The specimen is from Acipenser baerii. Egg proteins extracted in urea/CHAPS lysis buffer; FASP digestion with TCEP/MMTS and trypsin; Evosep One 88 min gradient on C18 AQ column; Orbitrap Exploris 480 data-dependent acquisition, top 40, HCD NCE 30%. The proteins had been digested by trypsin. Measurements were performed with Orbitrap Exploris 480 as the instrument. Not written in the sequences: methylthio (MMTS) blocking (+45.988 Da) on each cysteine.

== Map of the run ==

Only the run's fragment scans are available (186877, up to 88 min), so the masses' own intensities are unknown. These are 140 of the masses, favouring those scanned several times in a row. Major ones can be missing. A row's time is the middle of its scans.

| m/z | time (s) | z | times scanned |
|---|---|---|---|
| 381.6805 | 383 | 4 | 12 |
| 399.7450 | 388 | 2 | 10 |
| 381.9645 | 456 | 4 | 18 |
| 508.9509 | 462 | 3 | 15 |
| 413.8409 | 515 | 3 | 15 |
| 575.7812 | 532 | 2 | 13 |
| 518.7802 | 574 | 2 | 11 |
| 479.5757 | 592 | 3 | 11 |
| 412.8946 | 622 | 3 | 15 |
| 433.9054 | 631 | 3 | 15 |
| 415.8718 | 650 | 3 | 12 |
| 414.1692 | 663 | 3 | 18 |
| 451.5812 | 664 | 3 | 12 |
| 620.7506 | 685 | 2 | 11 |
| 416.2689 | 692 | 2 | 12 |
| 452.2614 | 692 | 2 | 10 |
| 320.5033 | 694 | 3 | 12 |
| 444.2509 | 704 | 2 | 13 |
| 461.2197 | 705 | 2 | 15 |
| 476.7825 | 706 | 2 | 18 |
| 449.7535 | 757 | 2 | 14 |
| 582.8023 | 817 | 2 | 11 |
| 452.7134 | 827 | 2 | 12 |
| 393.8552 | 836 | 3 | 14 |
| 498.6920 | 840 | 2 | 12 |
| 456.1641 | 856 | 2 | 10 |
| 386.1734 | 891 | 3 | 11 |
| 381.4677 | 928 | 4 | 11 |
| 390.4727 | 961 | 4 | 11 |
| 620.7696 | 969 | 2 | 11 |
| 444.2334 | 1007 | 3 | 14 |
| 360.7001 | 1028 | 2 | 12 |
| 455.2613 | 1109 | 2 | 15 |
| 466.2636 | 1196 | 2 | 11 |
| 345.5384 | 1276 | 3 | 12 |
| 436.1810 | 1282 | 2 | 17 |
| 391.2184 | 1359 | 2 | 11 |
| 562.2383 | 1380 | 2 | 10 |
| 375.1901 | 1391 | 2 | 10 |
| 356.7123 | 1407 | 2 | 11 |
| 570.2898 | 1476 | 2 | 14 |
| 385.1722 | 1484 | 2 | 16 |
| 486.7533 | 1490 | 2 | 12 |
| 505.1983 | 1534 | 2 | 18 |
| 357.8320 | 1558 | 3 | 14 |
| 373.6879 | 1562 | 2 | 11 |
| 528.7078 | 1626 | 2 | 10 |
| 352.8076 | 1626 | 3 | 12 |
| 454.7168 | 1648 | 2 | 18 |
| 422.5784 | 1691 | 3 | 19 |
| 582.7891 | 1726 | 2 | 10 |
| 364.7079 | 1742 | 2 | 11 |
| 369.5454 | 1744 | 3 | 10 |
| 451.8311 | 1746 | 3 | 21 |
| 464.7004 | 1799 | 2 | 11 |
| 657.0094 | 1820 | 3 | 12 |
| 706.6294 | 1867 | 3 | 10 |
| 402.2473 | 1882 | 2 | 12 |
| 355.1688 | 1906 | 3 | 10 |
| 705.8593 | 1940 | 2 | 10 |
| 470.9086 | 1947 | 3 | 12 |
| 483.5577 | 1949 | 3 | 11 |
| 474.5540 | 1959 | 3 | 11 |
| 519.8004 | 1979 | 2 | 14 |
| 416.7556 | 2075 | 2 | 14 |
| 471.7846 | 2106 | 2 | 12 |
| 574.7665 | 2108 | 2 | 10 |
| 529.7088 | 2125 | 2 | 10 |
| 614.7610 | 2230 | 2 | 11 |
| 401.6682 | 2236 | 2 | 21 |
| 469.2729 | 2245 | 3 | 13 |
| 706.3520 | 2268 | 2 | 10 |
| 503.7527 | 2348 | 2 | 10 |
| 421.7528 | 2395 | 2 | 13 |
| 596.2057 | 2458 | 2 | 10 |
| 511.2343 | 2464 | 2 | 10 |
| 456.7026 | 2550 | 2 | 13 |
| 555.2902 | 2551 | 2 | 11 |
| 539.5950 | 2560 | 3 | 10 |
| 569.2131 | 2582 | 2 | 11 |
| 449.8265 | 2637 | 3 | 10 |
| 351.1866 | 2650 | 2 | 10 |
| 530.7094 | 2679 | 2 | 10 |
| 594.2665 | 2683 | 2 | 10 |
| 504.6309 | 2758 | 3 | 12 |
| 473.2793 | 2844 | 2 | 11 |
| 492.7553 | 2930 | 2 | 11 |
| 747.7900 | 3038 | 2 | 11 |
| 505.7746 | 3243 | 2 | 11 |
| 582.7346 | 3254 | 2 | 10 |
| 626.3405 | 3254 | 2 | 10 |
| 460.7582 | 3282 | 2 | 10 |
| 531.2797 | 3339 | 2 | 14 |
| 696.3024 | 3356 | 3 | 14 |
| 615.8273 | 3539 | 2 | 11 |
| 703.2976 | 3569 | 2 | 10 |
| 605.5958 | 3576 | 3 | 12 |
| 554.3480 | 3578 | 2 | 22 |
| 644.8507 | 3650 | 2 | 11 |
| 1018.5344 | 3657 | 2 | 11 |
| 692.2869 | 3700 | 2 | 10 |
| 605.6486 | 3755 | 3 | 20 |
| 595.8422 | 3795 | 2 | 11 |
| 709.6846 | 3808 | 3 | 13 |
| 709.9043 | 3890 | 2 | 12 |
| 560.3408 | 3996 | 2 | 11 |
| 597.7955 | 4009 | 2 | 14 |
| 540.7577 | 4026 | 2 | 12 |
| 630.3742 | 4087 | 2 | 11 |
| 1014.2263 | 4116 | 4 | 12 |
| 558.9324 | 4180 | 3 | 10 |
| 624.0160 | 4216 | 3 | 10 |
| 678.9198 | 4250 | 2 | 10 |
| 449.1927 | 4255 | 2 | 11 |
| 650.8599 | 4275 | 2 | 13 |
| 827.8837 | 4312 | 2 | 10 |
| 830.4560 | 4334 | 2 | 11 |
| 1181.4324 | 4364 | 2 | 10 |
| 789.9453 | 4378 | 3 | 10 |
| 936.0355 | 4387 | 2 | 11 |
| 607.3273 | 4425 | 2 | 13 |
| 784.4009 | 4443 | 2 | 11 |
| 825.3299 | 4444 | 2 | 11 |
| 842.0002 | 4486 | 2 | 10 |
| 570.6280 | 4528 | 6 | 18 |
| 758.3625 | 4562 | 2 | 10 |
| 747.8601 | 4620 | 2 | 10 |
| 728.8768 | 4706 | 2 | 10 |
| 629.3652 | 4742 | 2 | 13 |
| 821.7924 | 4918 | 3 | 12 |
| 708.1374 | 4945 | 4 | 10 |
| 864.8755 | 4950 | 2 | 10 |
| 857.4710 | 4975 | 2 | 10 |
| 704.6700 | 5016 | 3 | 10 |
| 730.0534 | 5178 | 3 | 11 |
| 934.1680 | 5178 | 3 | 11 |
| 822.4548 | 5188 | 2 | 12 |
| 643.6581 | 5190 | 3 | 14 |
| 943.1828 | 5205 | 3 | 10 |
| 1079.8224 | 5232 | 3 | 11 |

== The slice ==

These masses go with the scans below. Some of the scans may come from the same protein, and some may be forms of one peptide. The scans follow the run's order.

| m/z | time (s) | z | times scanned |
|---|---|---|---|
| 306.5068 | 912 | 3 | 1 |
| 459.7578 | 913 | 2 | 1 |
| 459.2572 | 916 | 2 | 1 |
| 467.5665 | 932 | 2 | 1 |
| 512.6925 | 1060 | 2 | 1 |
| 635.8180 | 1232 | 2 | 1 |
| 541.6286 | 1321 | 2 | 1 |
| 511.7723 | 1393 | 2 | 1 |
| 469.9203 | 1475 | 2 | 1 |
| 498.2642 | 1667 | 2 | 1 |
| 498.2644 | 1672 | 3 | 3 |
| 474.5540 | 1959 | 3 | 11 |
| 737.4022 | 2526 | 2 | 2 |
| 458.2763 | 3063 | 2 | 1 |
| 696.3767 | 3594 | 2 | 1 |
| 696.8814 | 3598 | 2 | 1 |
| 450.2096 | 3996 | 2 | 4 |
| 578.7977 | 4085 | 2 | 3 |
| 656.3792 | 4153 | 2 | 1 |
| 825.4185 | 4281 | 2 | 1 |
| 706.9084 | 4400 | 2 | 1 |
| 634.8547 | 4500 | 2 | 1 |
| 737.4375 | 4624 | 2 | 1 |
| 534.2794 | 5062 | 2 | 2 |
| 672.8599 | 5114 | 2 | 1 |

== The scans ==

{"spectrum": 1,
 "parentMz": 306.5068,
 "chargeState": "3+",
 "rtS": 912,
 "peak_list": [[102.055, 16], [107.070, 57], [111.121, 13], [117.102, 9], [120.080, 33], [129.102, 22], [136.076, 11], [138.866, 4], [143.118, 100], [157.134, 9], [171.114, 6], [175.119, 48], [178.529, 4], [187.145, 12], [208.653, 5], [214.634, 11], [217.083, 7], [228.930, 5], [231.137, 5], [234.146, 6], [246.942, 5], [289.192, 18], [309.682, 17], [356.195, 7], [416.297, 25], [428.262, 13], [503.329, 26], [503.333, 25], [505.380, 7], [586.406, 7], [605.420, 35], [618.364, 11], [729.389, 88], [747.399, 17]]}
What each peak is: y1 +R = 175.119 | y3 +LK = 416.297 | y3(2+) = 208.653 | y4 +S = 503.329 | y5 +D = 618.364 | y5(2+) = 309.682 | y6 +E = 747.399 | b2 +GI = 171.114 | y6-18 = 729.389 | a2 = 143.118 | E immonium = 102.055
Possible peptides:
- GIEDSLKR (99%)
Protein: 3-hydroxyacyl-CoA dehydrogenase (EOD39_14287, A0A444UGE2, Acipenser ruthenus)

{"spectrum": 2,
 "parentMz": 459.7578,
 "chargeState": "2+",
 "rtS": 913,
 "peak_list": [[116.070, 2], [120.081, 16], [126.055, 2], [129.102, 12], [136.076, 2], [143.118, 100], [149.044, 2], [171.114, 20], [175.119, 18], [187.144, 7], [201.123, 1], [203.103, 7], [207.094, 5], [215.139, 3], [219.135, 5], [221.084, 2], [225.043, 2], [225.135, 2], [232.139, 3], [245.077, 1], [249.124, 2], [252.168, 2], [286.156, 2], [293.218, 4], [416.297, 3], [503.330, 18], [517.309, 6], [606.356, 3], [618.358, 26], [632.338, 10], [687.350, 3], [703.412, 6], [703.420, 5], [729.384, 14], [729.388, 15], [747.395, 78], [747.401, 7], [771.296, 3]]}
What each peak is: y1 +R = 175.119 | y3 +LK = 416.297 | y4 +S = 503.330 | y4(2+) = 252.168 | y5 +D = 618.358 | y6 +E = 747.401 | b2 +GI = 171.114 | y6-18 = 729.388 | a2 = 143.118 | internal SL = 201.123 | internal ED = 245.077
Possible peptides:
- GIEDSLKR with an M+1 precursor (99%)
Protein: 3-hydroxyacyl-CoA dehydrogenase (EOD39_14287, A0A444UGE2, Acipenser ruthenus)

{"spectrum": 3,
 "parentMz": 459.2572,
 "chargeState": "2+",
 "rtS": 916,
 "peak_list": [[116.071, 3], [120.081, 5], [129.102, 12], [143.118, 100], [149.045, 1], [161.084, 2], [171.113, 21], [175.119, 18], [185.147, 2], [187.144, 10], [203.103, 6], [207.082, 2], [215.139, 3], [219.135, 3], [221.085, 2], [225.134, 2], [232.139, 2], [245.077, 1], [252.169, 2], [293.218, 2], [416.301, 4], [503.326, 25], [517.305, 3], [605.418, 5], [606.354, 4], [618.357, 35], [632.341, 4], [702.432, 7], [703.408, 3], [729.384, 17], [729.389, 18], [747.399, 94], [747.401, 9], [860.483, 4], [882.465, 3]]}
Same neutral mass as scan 1, in a different charge state and at about the same time. Shared peaks include scan 1's b2, y1, y3, y4, y5 and y6.
What each peak is: y1 +R = 175.119 | y3 +LK = 416.301 | y4 +S = 503.326 | y4(2+) = 252.169 | y5 +D = 618.357 | y6 +E = 747.399 | y7 +I = 860.483 | b2 +GI = 171.113 | y6-18 = 729.389 | a2 = 143.118 | internal ED = 245.077
Possible peptides:
- GIEDSLKR (99%)
Protein: 3-hydroxyacyl-CoA dehydrogenase (EOD39_14287, A0A444UGE2, Acipenser ruthenus)

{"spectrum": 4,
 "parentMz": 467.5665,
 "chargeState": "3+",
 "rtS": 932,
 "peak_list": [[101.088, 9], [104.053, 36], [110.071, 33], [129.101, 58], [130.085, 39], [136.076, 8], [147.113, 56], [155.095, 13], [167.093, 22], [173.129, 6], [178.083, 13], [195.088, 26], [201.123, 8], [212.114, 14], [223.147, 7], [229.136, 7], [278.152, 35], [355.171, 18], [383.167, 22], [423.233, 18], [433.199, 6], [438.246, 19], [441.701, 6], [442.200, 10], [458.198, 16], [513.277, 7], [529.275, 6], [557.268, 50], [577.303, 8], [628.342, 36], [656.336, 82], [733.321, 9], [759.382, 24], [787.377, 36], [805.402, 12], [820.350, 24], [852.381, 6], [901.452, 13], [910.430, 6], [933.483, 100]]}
What each peak is: y1 +K = 147.113 | y2 +M = 278.152 | y5 +DLA = 577.303 | y7 +DI = 805.402 | b2 +GH = 195.088 | y1-18 = 129.101 | y1-17 = 130.085 | a2 = 167.093 | M immonium = 104.053 | H immonium = 110.071
Possible peptides:
- GHGSKEDIDLAMK (90%)
Protein: 3-hydroxyacyl-CoA dehydrogenase (EOD39_14287, A0A444UGE2, Acipenser ruthenus)

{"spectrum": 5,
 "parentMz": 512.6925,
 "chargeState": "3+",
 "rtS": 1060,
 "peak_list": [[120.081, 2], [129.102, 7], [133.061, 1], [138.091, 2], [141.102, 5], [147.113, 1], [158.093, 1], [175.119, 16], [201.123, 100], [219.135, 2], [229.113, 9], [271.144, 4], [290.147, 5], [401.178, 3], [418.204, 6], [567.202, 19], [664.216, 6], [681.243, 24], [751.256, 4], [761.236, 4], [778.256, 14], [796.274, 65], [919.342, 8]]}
What each peak is: none made
Possible peptides: no peptide assigned

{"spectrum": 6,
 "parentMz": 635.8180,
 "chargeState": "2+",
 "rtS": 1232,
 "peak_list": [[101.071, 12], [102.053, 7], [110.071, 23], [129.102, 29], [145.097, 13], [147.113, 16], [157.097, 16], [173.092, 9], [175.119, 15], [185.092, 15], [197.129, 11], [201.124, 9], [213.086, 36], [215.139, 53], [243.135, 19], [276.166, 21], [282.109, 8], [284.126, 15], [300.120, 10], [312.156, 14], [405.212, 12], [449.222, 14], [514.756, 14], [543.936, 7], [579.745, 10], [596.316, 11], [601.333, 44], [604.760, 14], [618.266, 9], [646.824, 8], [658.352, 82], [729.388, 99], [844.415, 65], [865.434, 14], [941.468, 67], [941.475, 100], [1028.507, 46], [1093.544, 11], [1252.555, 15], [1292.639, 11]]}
What each peak is: y1 +R = 175.119 | y2 +T = 276.166 | y3 +E = 405.212 | y5 +PV = 601.333 | y6 +G = 658.352 | y7 +A = 729.388 | y8 +D = 844.415 | y9 +P = 941.468 | y10 +S = 1028.507 | y10(2+) = 514.756 | b2 +EL = 243.135 | b3-18 = 312.156 | a2 = 215.139 | internal SP-28 = 157.097 | internal SP = 185.092 | internal PV = 197.129 | internal LS = 201.124 | internal PD = 213.086 | internal SPD-18 = 282.109 | internal PDA = 284.126 | internal SPD = 300.120
Possible peptides:
- ELSPDAGPVETR (99%)
Protein: Mitochondrial import receptor subunit TOM22 homolog (AOXY_G27221, A0AAD8CR92, Acipenser oxyrinchus)

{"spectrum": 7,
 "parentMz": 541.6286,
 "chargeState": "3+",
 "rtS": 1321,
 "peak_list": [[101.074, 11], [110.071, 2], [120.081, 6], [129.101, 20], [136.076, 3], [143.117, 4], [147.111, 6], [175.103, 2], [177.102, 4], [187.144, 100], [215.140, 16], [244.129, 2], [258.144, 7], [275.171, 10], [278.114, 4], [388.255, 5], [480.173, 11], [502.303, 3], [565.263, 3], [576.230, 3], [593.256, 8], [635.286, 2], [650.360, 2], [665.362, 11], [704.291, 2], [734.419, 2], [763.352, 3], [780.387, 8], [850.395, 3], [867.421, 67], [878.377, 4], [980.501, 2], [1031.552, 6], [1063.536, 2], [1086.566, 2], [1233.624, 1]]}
What each peak is: y1 +K = 147.111 | y2 +Q = 275.171 | y3 +I = 388.255 | y7 = 734.419 | y10 +PEA = 1031.552 | b11 = 1086.566 | b12 +F = 1233.624 | y1-18 = 129.101 | y2-17 = 258.144 | F immonium = 120.081
Possible peptides:
- KFADKPEAGAAFIQK with an M+2 precursor (90%)
Protein: 3-hydroxyacyl-CoA dehydrogenase (EOD39_14287, A0A444UGE2, Acipenser ruthenus)

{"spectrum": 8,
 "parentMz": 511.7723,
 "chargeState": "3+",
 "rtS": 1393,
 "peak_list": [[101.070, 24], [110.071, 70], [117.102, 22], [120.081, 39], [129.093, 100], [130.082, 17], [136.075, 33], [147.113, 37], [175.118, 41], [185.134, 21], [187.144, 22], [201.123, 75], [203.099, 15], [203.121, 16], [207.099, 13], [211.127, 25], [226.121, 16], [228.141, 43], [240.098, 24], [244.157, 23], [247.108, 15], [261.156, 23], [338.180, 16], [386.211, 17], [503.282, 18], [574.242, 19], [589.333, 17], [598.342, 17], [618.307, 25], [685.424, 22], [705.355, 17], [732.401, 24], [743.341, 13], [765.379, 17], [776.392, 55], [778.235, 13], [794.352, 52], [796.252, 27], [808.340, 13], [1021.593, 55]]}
What each peak is: none made
Possible peptides: unidentified

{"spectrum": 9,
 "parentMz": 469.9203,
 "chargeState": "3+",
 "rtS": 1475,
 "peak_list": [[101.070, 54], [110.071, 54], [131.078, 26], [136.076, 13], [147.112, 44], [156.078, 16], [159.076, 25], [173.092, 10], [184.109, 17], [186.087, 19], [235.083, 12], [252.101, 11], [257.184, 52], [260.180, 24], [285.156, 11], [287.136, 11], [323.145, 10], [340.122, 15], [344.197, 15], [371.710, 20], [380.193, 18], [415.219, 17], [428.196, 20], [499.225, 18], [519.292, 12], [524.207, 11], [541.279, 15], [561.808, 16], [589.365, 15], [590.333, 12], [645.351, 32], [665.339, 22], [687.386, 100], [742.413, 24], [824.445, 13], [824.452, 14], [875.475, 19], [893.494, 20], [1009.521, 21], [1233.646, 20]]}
What each peak is: y1 +K = 147.112 | y6 = 645.351 | y7 +P = 742.413 | y7(2+) = 371.710 | b3 +IHE = 380.193 | b5 +WV = 665.339 | y8-17 = 824.452 | Q immonium = 101.070 | H immonium = 110.071
Possible peptides:
- IHEWVPPQATTK with an M+1 precursor (50%)
- another sequence or form (50%)
Protein: NADH dehydrogenase [ubiquinone] 1 alpha subcomplex subunit 12 (NDUFA12, A0AAD8DC66, Acipenser oxyrinchus), if the peptide is right

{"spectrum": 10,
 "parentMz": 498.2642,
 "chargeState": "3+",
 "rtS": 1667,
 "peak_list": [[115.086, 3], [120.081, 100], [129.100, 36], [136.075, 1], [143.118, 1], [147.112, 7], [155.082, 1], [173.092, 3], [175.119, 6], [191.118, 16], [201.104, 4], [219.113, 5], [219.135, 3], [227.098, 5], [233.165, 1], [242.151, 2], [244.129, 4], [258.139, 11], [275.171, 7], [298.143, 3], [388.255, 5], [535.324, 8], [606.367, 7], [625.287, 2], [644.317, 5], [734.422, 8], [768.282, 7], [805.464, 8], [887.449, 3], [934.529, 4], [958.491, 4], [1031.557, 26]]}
What each peak is: y1 +K = 147.112 | y2 +Q = 275.171 | y3 +I = 388.255 | y4 +F = 535.324 | y5 +A = 606.367 | y7 +GA = 734.422 | y8 +A = 805.464 | y10 +PE = 1031.557 | b2 +FA = 219.113 | b2-18 = 201.104 | a2 = 191.118 | internal IQ = 242.151 | internal DK = 244.129 | F immonium = 120.081
Possible peptides:
- FADKPEAGAAFIQK (99%)
Protein: 3-hydroxyacyl-CoA dehydrogenase (EOD39_14287, A0A444UGE2, Acipenser ruthenus)

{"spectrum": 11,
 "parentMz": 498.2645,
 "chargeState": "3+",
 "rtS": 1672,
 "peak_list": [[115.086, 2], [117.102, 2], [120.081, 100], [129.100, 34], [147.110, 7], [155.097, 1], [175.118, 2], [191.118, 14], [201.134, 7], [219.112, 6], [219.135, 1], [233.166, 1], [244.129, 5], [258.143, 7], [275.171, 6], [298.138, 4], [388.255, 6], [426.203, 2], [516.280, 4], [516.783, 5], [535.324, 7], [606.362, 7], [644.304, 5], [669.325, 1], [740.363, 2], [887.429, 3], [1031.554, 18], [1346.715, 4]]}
The same precursor as scan 10 and at about the same time. Recurring here: that scan's b2, y1, y2, y3, y4, y5 and y10.
What each peak is: y1 +K = 147.110 | y2 +Q = 275.171 | y3 +I = 388.255 | y4 +F = 535.324 | y5 +A = 606.362 | y10 = 1031.554 | y10(2+) = 516.280 | b2 +FA = 219.112 | b9 = 887.429 | y2-17 = 258.143 | a2 = 191.118 | internal DK = 244.129 | internal PEA = 298.138 | F immonium = 120.081
Possible peptides:
- FADKPEAGAAFIQK (99%)
Protein: 3-hydroxyacyl-CoA dehydrogenase (EOD39_14287, A0A444UGE2, Acipenser ruthenus)

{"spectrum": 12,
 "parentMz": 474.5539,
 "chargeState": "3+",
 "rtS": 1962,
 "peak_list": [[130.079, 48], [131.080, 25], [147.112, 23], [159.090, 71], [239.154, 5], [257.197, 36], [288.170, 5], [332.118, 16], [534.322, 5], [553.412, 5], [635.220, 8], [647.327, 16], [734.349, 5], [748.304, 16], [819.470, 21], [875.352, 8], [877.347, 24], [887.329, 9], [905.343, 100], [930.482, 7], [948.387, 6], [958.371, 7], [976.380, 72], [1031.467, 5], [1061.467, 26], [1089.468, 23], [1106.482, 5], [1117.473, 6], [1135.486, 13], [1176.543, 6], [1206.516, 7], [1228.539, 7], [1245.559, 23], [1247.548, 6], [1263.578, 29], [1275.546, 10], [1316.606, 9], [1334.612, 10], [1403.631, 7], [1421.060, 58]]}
What each peak is: none made
Possible peptides: no reliable match

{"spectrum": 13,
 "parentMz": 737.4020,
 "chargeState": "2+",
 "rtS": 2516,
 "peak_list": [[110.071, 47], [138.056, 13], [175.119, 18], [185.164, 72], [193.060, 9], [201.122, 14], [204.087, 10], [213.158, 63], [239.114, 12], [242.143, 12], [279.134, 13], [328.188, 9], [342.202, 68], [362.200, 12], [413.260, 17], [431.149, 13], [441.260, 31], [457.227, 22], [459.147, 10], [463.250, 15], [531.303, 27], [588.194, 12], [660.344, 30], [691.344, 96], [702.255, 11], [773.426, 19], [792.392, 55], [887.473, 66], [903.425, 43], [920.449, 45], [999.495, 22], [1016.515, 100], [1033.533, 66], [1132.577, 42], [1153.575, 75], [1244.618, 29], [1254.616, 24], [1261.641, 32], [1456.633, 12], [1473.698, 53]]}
What each peak is: y3 +SQK = 362.200 | y4 +T = 463.250 | y6 +PM = 691.344 | y7 +T = 792.392 | y8 +Q = 920.449 | y9 +I = 1033.533 | y11 +EV = 1261.641 | b2 +LV = 213.158 | b3 +E = 342.202 | y8-17 = 903.425 | y9-17 = 1016.515 | y11-17 = 1244.618 | a2 = 185.164 | internal VEV = 328.188
Possible peptides:
- LVEVIQTPMTSQK (99%)
Protein: 3-hydroxyacyl-CoA dehydrogenase (EOD39_14287, A0A444UGE2, Acipenser ruthenus)
Probable co-eluting peptide: ACTHENIEGIWR [z=2] - y1 = 175.119 | b4 = 459.147 | y4 = 531.303 | y5 = 660.344 | y6 = 773.426 | y7 = 887.473 | y9 = 1153.575 | y10 = 1254.616

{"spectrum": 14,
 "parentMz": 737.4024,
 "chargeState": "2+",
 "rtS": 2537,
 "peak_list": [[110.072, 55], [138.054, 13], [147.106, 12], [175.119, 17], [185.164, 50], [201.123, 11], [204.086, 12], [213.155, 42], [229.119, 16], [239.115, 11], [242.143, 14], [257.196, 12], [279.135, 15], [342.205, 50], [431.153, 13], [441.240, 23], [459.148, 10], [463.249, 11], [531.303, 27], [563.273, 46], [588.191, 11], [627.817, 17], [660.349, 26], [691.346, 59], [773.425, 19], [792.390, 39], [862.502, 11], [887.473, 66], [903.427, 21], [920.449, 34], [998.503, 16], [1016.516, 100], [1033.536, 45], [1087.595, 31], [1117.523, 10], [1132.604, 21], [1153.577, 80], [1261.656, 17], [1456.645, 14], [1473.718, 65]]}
Same precursor as scan 13 and at about the same time. Shared peaks include scan 13's b3, y4, y6, y7, y8, y9 and y11.
What each peak is: y4 = 463.249 | y6 +PM = 691.346 | y7 +T = 792.390 | y8 +Q = 920.449 | y9 +I = 1033.536 | y10 +V = 1132.604 | y11 +E = 1261.656 | b3 +LVE = 342.205 | y8-17 = 903.427 | y9-17 = 1016.516 | b8-18 = 862.502 | a2 = 185.164
Possible peptides:
- LVEVIQTPMTSQK (99%)
Protein: 3-hydroxyacyl-CoA dehydrogenase (EOD39_14287, A0A444UGE2, Acipenser ruthenus)

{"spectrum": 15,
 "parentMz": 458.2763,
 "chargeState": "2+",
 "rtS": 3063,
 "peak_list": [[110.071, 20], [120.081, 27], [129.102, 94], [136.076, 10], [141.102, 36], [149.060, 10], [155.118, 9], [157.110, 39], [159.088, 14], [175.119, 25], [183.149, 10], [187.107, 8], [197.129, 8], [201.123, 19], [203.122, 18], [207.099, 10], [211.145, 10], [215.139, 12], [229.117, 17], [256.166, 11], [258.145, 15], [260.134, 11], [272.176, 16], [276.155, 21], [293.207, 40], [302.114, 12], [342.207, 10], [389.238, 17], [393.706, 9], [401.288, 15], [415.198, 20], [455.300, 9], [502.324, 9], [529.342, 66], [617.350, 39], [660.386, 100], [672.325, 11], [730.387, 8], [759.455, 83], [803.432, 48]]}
What each peak is: y1 +R = 175.119 | y3 +LL = 401.288 | y4 +Q = 529.342 | y5 +M = 660.386 | y6 +V = 759.455 | b3 +GVV = 256.166 | y1-18 = 157.110 | a2 = 129.102
Possible peptides:
- GVVMQLLR (85%)
- another sequence or form (15%)
Protein: NADH dehydrogenase [ubiquinone] 1 alpha subcomplex subunit 12 (NDUFA12, A0AAD8DC66, Acipenser oxyrinchus)

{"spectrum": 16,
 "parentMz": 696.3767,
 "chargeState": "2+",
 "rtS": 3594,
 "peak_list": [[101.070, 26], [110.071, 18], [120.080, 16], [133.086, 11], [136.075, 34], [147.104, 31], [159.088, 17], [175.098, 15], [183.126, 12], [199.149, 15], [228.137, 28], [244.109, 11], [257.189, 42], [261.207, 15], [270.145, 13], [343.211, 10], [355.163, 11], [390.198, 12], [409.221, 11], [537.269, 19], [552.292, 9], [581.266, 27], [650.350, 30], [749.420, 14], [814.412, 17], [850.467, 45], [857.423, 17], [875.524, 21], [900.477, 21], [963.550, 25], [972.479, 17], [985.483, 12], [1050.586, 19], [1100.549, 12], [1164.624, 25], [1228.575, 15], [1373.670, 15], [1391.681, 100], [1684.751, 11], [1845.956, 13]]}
What each peak is: y3 +NEK = 390.198 | y4 +F = 537.269 | y5 +L = 650.350 | y6 +V = 749.420 | y7 +T = 850.467 | y8 +L = 963.550 | y9 +S = 1050.586 | y10 +N = 1164.624 | b2 +IN = 228.137 | F immonium = 120.080
Possible peptides:
- INNSLTVLFNEK (99%)
Protein: Eukaryotic translation initiation factor 3 subunit J (eif3ja, A0AAD8CUG4, Acipenser oxyrinchus)

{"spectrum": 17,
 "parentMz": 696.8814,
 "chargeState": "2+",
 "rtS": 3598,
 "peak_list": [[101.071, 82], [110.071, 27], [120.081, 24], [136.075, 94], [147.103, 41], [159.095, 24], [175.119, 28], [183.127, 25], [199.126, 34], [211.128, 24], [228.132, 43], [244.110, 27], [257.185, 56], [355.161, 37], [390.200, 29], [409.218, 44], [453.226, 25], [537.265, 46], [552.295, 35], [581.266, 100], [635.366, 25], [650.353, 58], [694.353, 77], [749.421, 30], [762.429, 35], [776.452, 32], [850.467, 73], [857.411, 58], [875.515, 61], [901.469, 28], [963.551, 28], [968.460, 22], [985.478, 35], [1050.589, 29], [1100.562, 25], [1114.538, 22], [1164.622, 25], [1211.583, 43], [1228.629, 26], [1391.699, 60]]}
What each peak is: y3 +NEK = 390.200 | y4 +F = 537.265 | y5 +L = 650.353 | y6 +V = 749.421 | y7 +T = 850.467 | y8 +L = 963.551 | y9 +S = 1050.589 | y10 +N = 1164.622 | b2 +IN = 228.132 | b11-17 = 1228.629 | F immonium = 120.081
Possible peptides:
- INNSLTVLFNEK with an M+1 precursor (99%)
Protein: Eukaryotic translation initiation factor 3 subunit J (eif3ja, A0AAD8CUG4, Acipenser oxyrinchus)

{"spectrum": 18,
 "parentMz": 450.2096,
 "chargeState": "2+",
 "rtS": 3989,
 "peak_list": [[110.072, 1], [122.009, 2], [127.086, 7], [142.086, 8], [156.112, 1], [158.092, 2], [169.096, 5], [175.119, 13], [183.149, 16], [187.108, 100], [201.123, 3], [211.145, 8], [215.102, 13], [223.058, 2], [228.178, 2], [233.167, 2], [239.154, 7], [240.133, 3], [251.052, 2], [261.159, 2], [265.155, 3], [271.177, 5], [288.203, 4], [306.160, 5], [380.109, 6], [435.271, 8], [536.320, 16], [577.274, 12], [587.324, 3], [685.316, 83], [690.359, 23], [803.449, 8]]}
What each peak is: y1 +R = 175.119 | y2 +L = 288.203 | y3 +F = 435.271 | y4 +T = 536.320 | y5 +C = 685.316 | b2 +DV = 215.102 | y1-17 = 158.092 | y2-17 = 271.177 | a2 = 187.108 | internal CT-28 = 223.058 | internal FL-28 = 233.167 | internal CT = 251.052 | internal FL = 261.159
Possible peptides:
- DVCTFLR (99%)
Protein: Cytochrome c1, heme protein, mitochondrial (EOD39_19694, A0A444UXH8, Acipenser ruthenus)

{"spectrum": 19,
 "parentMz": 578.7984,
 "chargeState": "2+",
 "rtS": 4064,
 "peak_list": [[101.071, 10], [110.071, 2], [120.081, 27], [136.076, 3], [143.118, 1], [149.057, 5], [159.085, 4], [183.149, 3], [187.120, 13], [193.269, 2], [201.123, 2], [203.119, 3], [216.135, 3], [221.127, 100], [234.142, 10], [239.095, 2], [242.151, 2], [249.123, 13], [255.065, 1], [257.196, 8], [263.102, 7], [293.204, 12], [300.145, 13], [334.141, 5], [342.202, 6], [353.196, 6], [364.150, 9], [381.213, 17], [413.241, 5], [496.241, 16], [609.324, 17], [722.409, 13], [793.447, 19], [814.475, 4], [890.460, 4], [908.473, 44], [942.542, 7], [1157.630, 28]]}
What each peak is: y2 +SK = 234.142 | y3 +F = 381.213 | y4 +D = 496.241 | y5 +L = 609.324 | y6 +L = 722.409 | y7 +A = 793.447 | y8 +D = 908.473 | b2 +TF = 249.123 | b3 +D = 364.150 | y2-18 = 216.135 | y6-17(2+) = 353.196 | y8-18 = 890.460 | a2 = 221.127 | internal FD = 263.102 | internal FDA = 334.141 | internal LLD = 342.202 | internal DALL = 413.241 | F immonium = 120.081
Possible peptides:
- TFDALLDFSK (99%)
Protein: 3-hydroxyacyl-CoA dehydrogenase (EOD39_14287, A0A444UGE2, Acipenser ruthenus)

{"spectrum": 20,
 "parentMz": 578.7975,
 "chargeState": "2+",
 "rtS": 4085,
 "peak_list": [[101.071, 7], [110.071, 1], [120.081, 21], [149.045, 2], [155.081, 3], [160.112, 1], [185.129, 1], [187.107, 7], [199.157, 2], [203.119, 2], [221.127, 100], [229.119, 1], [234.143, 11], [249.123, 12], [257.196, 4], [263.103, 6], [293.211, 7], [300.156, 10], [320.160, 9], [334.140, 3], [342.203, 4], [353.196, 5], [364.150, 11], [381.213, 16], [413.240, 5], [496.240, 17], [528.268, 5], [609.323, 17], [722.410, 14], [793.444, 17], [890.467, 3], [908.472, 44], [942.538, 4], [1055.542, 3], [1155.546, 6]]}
The same precursor as scan 19 and at about the same time. Recurring here: that scan's b3, y2, y3, y4, y5, y6, y7 and y8.
What each peak is: y2 +SK = 234.143 | y3 +F = 381.213 | y4 +D = 496.240 | y5 +L = 609.323 | y6 +L = 722.410 | y7 +A = 793.444 | y8 +D = 908.472 | y9 +F = 1055.542 | b2 +TF = 249.123 | b3 +D = 364.150 | y6-17(2+) = 353.196 | y8-18 = 890.467 | a2 = 221.127 | internal AL = 185.129 | internal LD = 229.119 | internal FD = 263.103 | internal DAL = 300.156 | internal FDA = 334.140 | internal LLD = 342.203 | internal DALL = 413.240 | F immonium = 120.081
Possible peptides:
- TFDALLDFSK (99%)
Protein: 3-hydroxyacyl-CoA dehydrogenase (EOD39_14287, A0A444UGE2, Acipenser ruthenus)

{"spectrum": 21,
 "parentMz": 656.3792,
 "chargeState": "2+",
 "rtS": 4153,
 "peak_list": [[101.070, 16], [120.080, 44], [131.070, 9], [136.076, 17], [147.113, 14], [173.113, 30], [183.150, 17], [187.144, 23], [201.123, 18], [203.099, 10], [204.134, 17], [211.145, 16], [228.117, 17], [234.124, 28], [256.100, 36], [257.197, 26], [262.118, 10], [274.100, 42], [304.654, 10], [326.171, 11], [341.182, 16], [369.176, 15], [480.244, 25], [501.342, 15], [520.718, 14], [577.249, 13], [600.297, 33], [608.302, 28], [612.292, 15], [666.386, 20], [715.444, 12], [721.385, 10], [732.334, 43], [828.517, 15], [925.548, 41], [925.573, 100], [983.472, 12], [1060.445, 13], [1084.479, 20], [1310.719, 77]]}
What each peak is: y1 +K = 147.113 | y4 +LQI = 501.342 | y6 +DV = 715.444 | y7 +L = 828.517 | y8 +P = 925.573 | b3 +GDT = 274.100 | b4-18 = 369.176 | internal PLD = 326.171 | internal PLDVLQ = 666.386 | Q immonium = 101.070
Possible peptides:
- GDTIPLDVLQIK (99%)
Protein: Acylglycerol kinase, mitochondrial (AGK, A0AAD8G7C8, Acipenser oxyrinchus)

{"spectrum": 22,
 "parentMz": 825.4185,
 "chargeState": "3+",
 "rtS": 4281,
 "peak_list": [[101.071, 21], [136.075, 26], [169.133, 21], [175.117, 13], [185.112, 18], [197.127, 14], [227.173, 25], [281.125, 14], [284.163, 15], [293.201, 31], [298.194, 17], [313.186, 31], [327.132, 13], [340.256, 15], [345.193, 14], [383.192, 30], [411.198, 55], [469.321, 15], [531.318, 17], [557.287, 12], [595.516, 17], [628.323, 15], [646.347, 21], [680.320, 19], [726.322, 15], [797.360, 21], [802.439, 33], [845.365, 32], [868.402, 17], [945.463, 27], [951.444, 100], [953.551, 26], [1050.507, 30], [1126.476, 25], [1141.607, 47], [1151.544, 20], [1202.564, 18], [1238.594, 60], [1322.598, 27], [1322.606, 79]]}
What each peak is: y6 = 726.322 | y7 +A = 797.360 | y8 +A = 868.402 | y10 +EE = 1126.476 | y12 +PV = 1322.606 | b5 = 557.287 | b6 +A = 628.323 | Q immonium = 101.071 | Y immonium = 136.075
Possible peptides:
- ESQVLAINPSLPVEEAAEDYATK (90%)
Protein: 6-phosphogluconolactonase (EOD39_19112, A0A444UYZ4, Acipenser ruthenus)

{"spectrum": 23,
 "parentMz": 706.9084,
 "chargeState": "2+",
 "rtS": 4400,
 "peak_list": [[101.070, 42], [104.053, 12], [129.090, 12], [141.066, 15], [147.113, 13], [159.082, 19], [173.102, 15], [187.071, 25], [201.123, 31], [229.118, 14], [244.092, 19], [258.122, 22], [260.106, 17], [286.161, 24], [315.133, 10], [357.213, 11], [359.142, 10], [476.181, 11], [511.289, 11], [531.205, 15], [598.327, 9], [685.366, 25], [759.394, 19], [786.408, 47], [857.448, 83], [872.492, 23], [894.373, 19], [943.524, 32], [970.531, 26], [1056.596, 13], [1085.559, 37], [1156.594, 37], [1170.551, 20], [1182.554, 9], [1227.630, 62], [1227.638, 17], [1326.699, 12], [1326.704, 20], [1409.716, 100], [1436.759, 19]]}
What each peak is: y1 +K = 147.113 | y7 = 759.394 | y8 +I = 872.492 | y9 +A = 943.524 | y10 +L = 1056.596 | b4 = 357.213 | Q immonium = 101.070
Possible peptides:
- TALALAIAQELGNK (90%)
Protein: RuvB-like helicase (Ruvbl1, A0AAD8D370, Acipenser oxyrinchus)
Probable co-eluting peptide: ADQDTMQVAADIATSSHVQK [z=3] - b2 = 187.071 | b3 = 315.133 | b5 = 531.205 | y5 = 598.327 | y6 = 685.366 | y7 = 786.408 | y8 = 857.448 | y9 = 970.531 | y10 = 1085.559 | y11 = 1156.594 | y12 = 1227.630 | y13 = 1326.704

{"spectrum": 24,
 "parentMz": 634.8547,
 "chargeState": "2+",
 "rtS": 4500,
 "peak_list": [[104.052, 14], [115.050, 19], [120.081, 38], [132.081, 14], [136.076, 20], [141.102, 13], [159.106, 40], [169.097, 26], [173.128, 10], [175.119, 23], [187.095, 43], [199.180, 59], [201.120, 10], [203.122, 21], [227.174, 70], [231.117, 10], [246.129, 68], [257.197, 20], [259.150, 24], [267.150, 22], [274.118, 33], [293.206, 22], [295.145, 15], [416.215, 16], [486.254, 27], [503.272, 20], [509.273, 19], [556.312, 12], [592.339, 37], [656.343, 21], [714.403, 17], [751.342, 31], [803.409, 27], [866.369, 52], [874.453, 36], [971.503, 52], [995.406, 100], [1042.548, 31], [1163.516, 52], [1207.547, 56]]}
What each peak is: y5 = 509.273 | y6 +F = 656.343 | y7 +F = 803.409 | y8 +A = 874.453 | y9 +P = 971.503 | y9(2+) = 486.254 | y10 +A = 1042.548 | b2 +LL = 227.174 | a2 = 199.180 | F immonium = 120.081
Possible peptides:
- LLAPAFFAGSFK (99%)
Protein: Beta-galactosidase (EOD39_1814, A0A662Z1W1, Acipenser ruthenus)

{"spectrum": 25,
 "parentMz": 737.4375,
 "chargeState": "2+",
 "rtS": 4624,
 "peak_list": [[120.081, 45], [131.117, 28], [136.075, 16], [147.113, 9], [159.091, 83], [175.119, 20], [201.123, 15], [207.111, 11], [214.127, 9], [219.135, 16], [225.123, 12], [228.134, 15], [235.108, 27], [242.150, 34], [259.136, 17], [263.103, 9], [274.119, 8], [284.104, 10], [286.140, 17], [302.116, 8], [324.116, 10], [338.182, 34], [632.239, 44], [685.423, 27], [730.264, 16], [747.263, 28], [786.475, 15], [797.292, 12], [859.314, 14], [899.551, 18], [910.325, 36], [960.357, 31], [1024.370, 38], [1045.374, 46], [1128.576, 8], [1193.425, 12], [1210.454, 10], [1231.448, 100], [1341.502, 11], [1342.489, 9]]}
What each peak is: y1 +K = 147.113 | y7 = 685.423 | y8 +T = 786.475 | y9 +L = 899.551 | b2 +YA = 235.108 | a2 = 207.111 | Y immonium = 136.075
Possible peptides:
- YAVQLLTPASLLGK (90%)
Protein: RuvB-like helicase (Ruvbl1, A0AAD8D370, Acipenser oxyrinchus)

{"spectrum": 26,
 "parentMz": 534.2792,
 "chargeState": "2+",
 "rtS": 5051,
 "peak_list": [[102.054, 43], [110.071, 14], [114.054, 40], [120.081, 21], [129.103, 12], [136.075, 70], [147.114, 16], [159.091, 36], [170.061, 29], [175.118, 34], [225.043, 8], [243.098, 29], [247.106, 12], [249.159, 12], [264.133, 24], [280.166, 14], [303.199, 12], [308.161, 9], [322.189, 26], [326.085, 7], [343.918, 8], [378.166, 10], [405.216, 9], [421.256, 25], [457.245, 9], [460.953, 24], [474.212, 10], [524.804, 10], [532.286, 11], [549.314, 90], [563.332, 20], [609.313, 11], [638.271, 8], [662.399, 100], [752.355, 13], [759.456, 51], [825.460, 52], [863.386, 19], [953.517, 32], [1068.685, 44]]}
What each peak is: y1 +R = 175.118 | y2 +F = 322.189 | y3 +V = 421.256 | y4 +Q = 549.314 | y5 +L = 662.399 | y6 +Y = 825.460 | b1 +(+42.01)-A = 114.054 | b2 +E = 243.098 | y4-17 = 532.286 | a3 = 378.166 | internal YLQ = 405.216 | E immonium = 102.054 | F immonium = 120.081 | Y immonium = 136.075
Possible peptides:
- (+42.01)-AEYLQVFR (99%)
Protein: NADH dehydrogenase [ubiquinone] 1 alpha subcomplex subunit 12 (NDUFA12, A0AAD8DC66, Acipenser oxyrinchus)

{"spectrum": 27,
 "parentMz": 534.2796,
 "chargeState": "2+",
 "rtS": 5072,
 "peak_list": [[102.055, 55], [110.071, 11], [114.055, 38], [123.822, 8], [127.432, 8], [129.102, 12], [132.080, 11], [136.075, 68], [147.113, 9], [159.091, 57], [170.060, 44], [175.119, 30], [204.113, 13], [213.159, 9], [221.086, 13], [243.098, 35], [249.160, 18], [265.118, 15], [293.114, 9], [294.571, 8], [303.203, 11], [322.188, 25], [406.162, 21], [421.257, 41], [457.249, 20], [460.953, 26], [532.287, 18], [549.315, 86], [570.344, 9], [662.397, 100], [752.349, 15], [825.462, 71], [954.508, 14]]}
Same precursor as scan 26 and at about the same time. Recurring here: that scan's b1, b2, y1, y2, y3, y4, y5 and y6.
What each peak is: y1 +R = 175.119 | y2 +F = 322.188 | y3 +V = 421.257 | y4 +Q = 549.315 | y5 +L = 662.397 | y6 +Y = 825.462 | y7 +E = 954.508 | b1 +(+42.01)-A = 114.055 | b2 +E = 243.098 | b3 +Y = 406.162 | y4-17 = 532.287 | internal EY-28 = 265.118 | internal EY = 293.114 | E immonium = 102.055 | Y immonium = 136.075
Possible peptides:
- (+42.01)-AEYLQVFR (99%)
Protein: NADH dehydrogenase [ubiquinone] 1 alpha subcomplex subunit 12 (NDUFA12, A0AAD8DC66, Acipenser oxyrinchus)

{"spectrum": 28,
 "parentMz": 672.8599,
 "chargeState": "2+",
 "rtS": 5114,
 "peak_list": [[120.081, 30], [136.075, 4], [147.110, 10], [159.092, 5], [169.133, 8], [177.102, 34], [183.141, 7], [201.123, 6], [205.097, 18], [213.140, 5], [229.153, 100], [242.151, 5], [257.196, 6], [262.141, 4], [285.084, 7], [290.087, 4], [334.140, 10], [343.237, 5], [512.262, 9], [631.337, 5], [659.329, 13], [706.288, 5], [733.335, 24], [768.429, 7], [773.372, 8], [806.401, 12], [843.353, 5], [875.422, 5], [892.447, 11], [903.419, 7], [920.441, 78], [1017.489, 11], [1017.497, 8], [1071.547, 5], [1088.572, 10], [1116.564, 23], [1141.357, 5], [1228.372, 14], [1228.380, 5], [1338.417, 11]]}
What each peak is: y2 +PL = 229.153 | b2 +FG = 205.097 | b5 +GLH = 512.262 | b6 +F = 659.329 | b7 +F = 806.401 | b8 +N = 920.441 | b9 +P = 1017.497 | b10 +V = 1116.564 | b8-17 = 903.419 | a2 = 177.102 | a6 = 631.337 | a8 = 892.447 | a10 = 1088.572 | F immonium = 120.081
Possible peptides:
- FGGLHFFNPVPL (99%)
Protein: 3-hydroxyacyl-CoA dehydrogenase (EOD39_14287, A0A444UGE2, Acipenser ruthenus)

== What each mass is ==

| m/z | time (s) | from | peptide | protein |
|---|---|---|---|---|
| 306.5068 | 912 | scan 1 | GIEDSLKR | 3-hydroxyacyl-CoA dehydrogenase (A0A444UGE2) |
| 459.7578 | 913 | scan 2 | GIEDSLKR with an M+1 precursor | 3-hydroxyacyl-CoA dehydrogenase (A0A444UGE2) |
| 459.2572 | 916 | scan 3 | GIEDSLKR | 3-hydroxyacyl-CoA dehydrogenase (A0A444UGE2) |
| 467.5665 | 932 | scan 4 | GHGSKEDIDLAMK | 3-hydroxyacyl-CoA dehydrogenase (A0A444UGE2) |
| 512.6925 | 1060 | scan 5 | no label | - |
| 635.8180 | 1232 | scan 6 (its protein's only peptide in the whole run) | ELSPDAGPVETR | Mitochondrial import receptor subunit TOM22 homolog (A0AAD8CR92) (rests on one peptide) |
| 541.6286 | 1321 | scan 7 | KFADKPEAGAAFIQK with an M+2 precursor | 3-hydroxyacyl-CoA dehydrogenase (A0A444UGE2) |
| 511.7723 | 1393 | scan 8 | no label | - |
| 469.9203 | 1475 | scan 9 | IHEWVPPQATTK with an M+1 precursor (only a guess) | NDUFA12, if the peptide is right |
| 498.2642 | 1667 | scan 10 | FADKPEAGAAFIQK | 3-hydroxyacyl-CoA dehydrogenase (A0A444UGE2) |
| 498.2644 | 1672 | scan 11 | FADKPEAGAAFIQK | 3-hydroxyacyl-CoA dehydrogenase (A0A444UGE2) |
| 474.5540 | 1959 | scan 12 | no label | - |
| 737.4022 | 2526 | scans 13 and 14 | LVEVIQTPMTSQK | 3-hydroxyacyl-CoA dehydrogenase (A0A444UGE2) |
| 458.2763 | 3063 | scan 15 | GVVMQLLR | NDUFA12 |
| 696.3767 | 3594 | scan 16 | INNSLTVLFNEK | eif3ja |
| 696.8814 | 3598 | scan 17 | INNSLTVLFNEK with an M+1 precursor | eif3ja |
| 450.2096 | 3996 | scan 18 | DVCTFLR | Cytochrome c1, heme protein, mitochondrial (A0A444UXH8) |
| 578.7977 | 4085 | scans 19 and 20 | TFDALLDFSK | 3-hydroxyacyl-CoA dehydrogenase (A0A444UGE2) |
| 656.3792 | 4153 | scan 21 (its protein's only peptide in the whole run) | GDTIPLDVLQIK | AGK (rests on one peptide) |
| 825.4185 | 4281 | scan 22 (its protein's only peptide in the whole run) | ESQVLAINPSLPVEEAAEDYATK | 6-phosphogluconolactonase (A0A444UYZ4) (rests on one peptide) |
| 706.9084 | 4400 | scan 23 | TALALAIAQELGNK | Ruvbl1 |
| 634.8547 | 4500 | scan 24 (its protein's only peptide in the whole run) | LLAPAFFAGSFK | Beta-galactosidase (A0A662Z1W1) (rests on one peptide) |
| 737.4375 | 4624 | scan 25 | YAVQLLTPASLLGK | Ruvbl1 |
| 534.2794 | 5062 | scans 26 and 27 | (+42.01)-AEYLQVFR | NDUFA12 |
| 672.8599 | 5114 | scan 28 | FGGLHFFNPVPL | 3-hydroxyacyl-CoA dehydrogenase (A0A444UGE2) |

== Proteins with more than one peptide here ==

- Scans 1, 2, 3, 4, 7, 10, 11, 13, 14, 19, 20 and 28: 7 peptides of 3-hydroxyacyl-CoA dehydrogenase (EOD39_14287, A0A444UGE2, Acipenser ruthenus). These scans cover residues 64-71, 76-90, 161-172, 175-197 and 232-244 of its 272 residues.
- Scans 15, 26 and 27: 2 peptides of NADH dehydrogenase [ubiquinone] 1 alpha subcomplex subunit 12 (NDUFA12, A0AAD8DC66, Acipenser oxyrinchus). These scans cover residues 2-9 and 23-30 of its 146 residues. Scan 9 may belong here too.
- Scans 23 and 25: 2 peptides of RuvB-like helicase (Ruvbl1, A0AAD8D370, Acipenser oxyrinchus). These scans cover residues 77-90 and 405-418 of its 456 residues.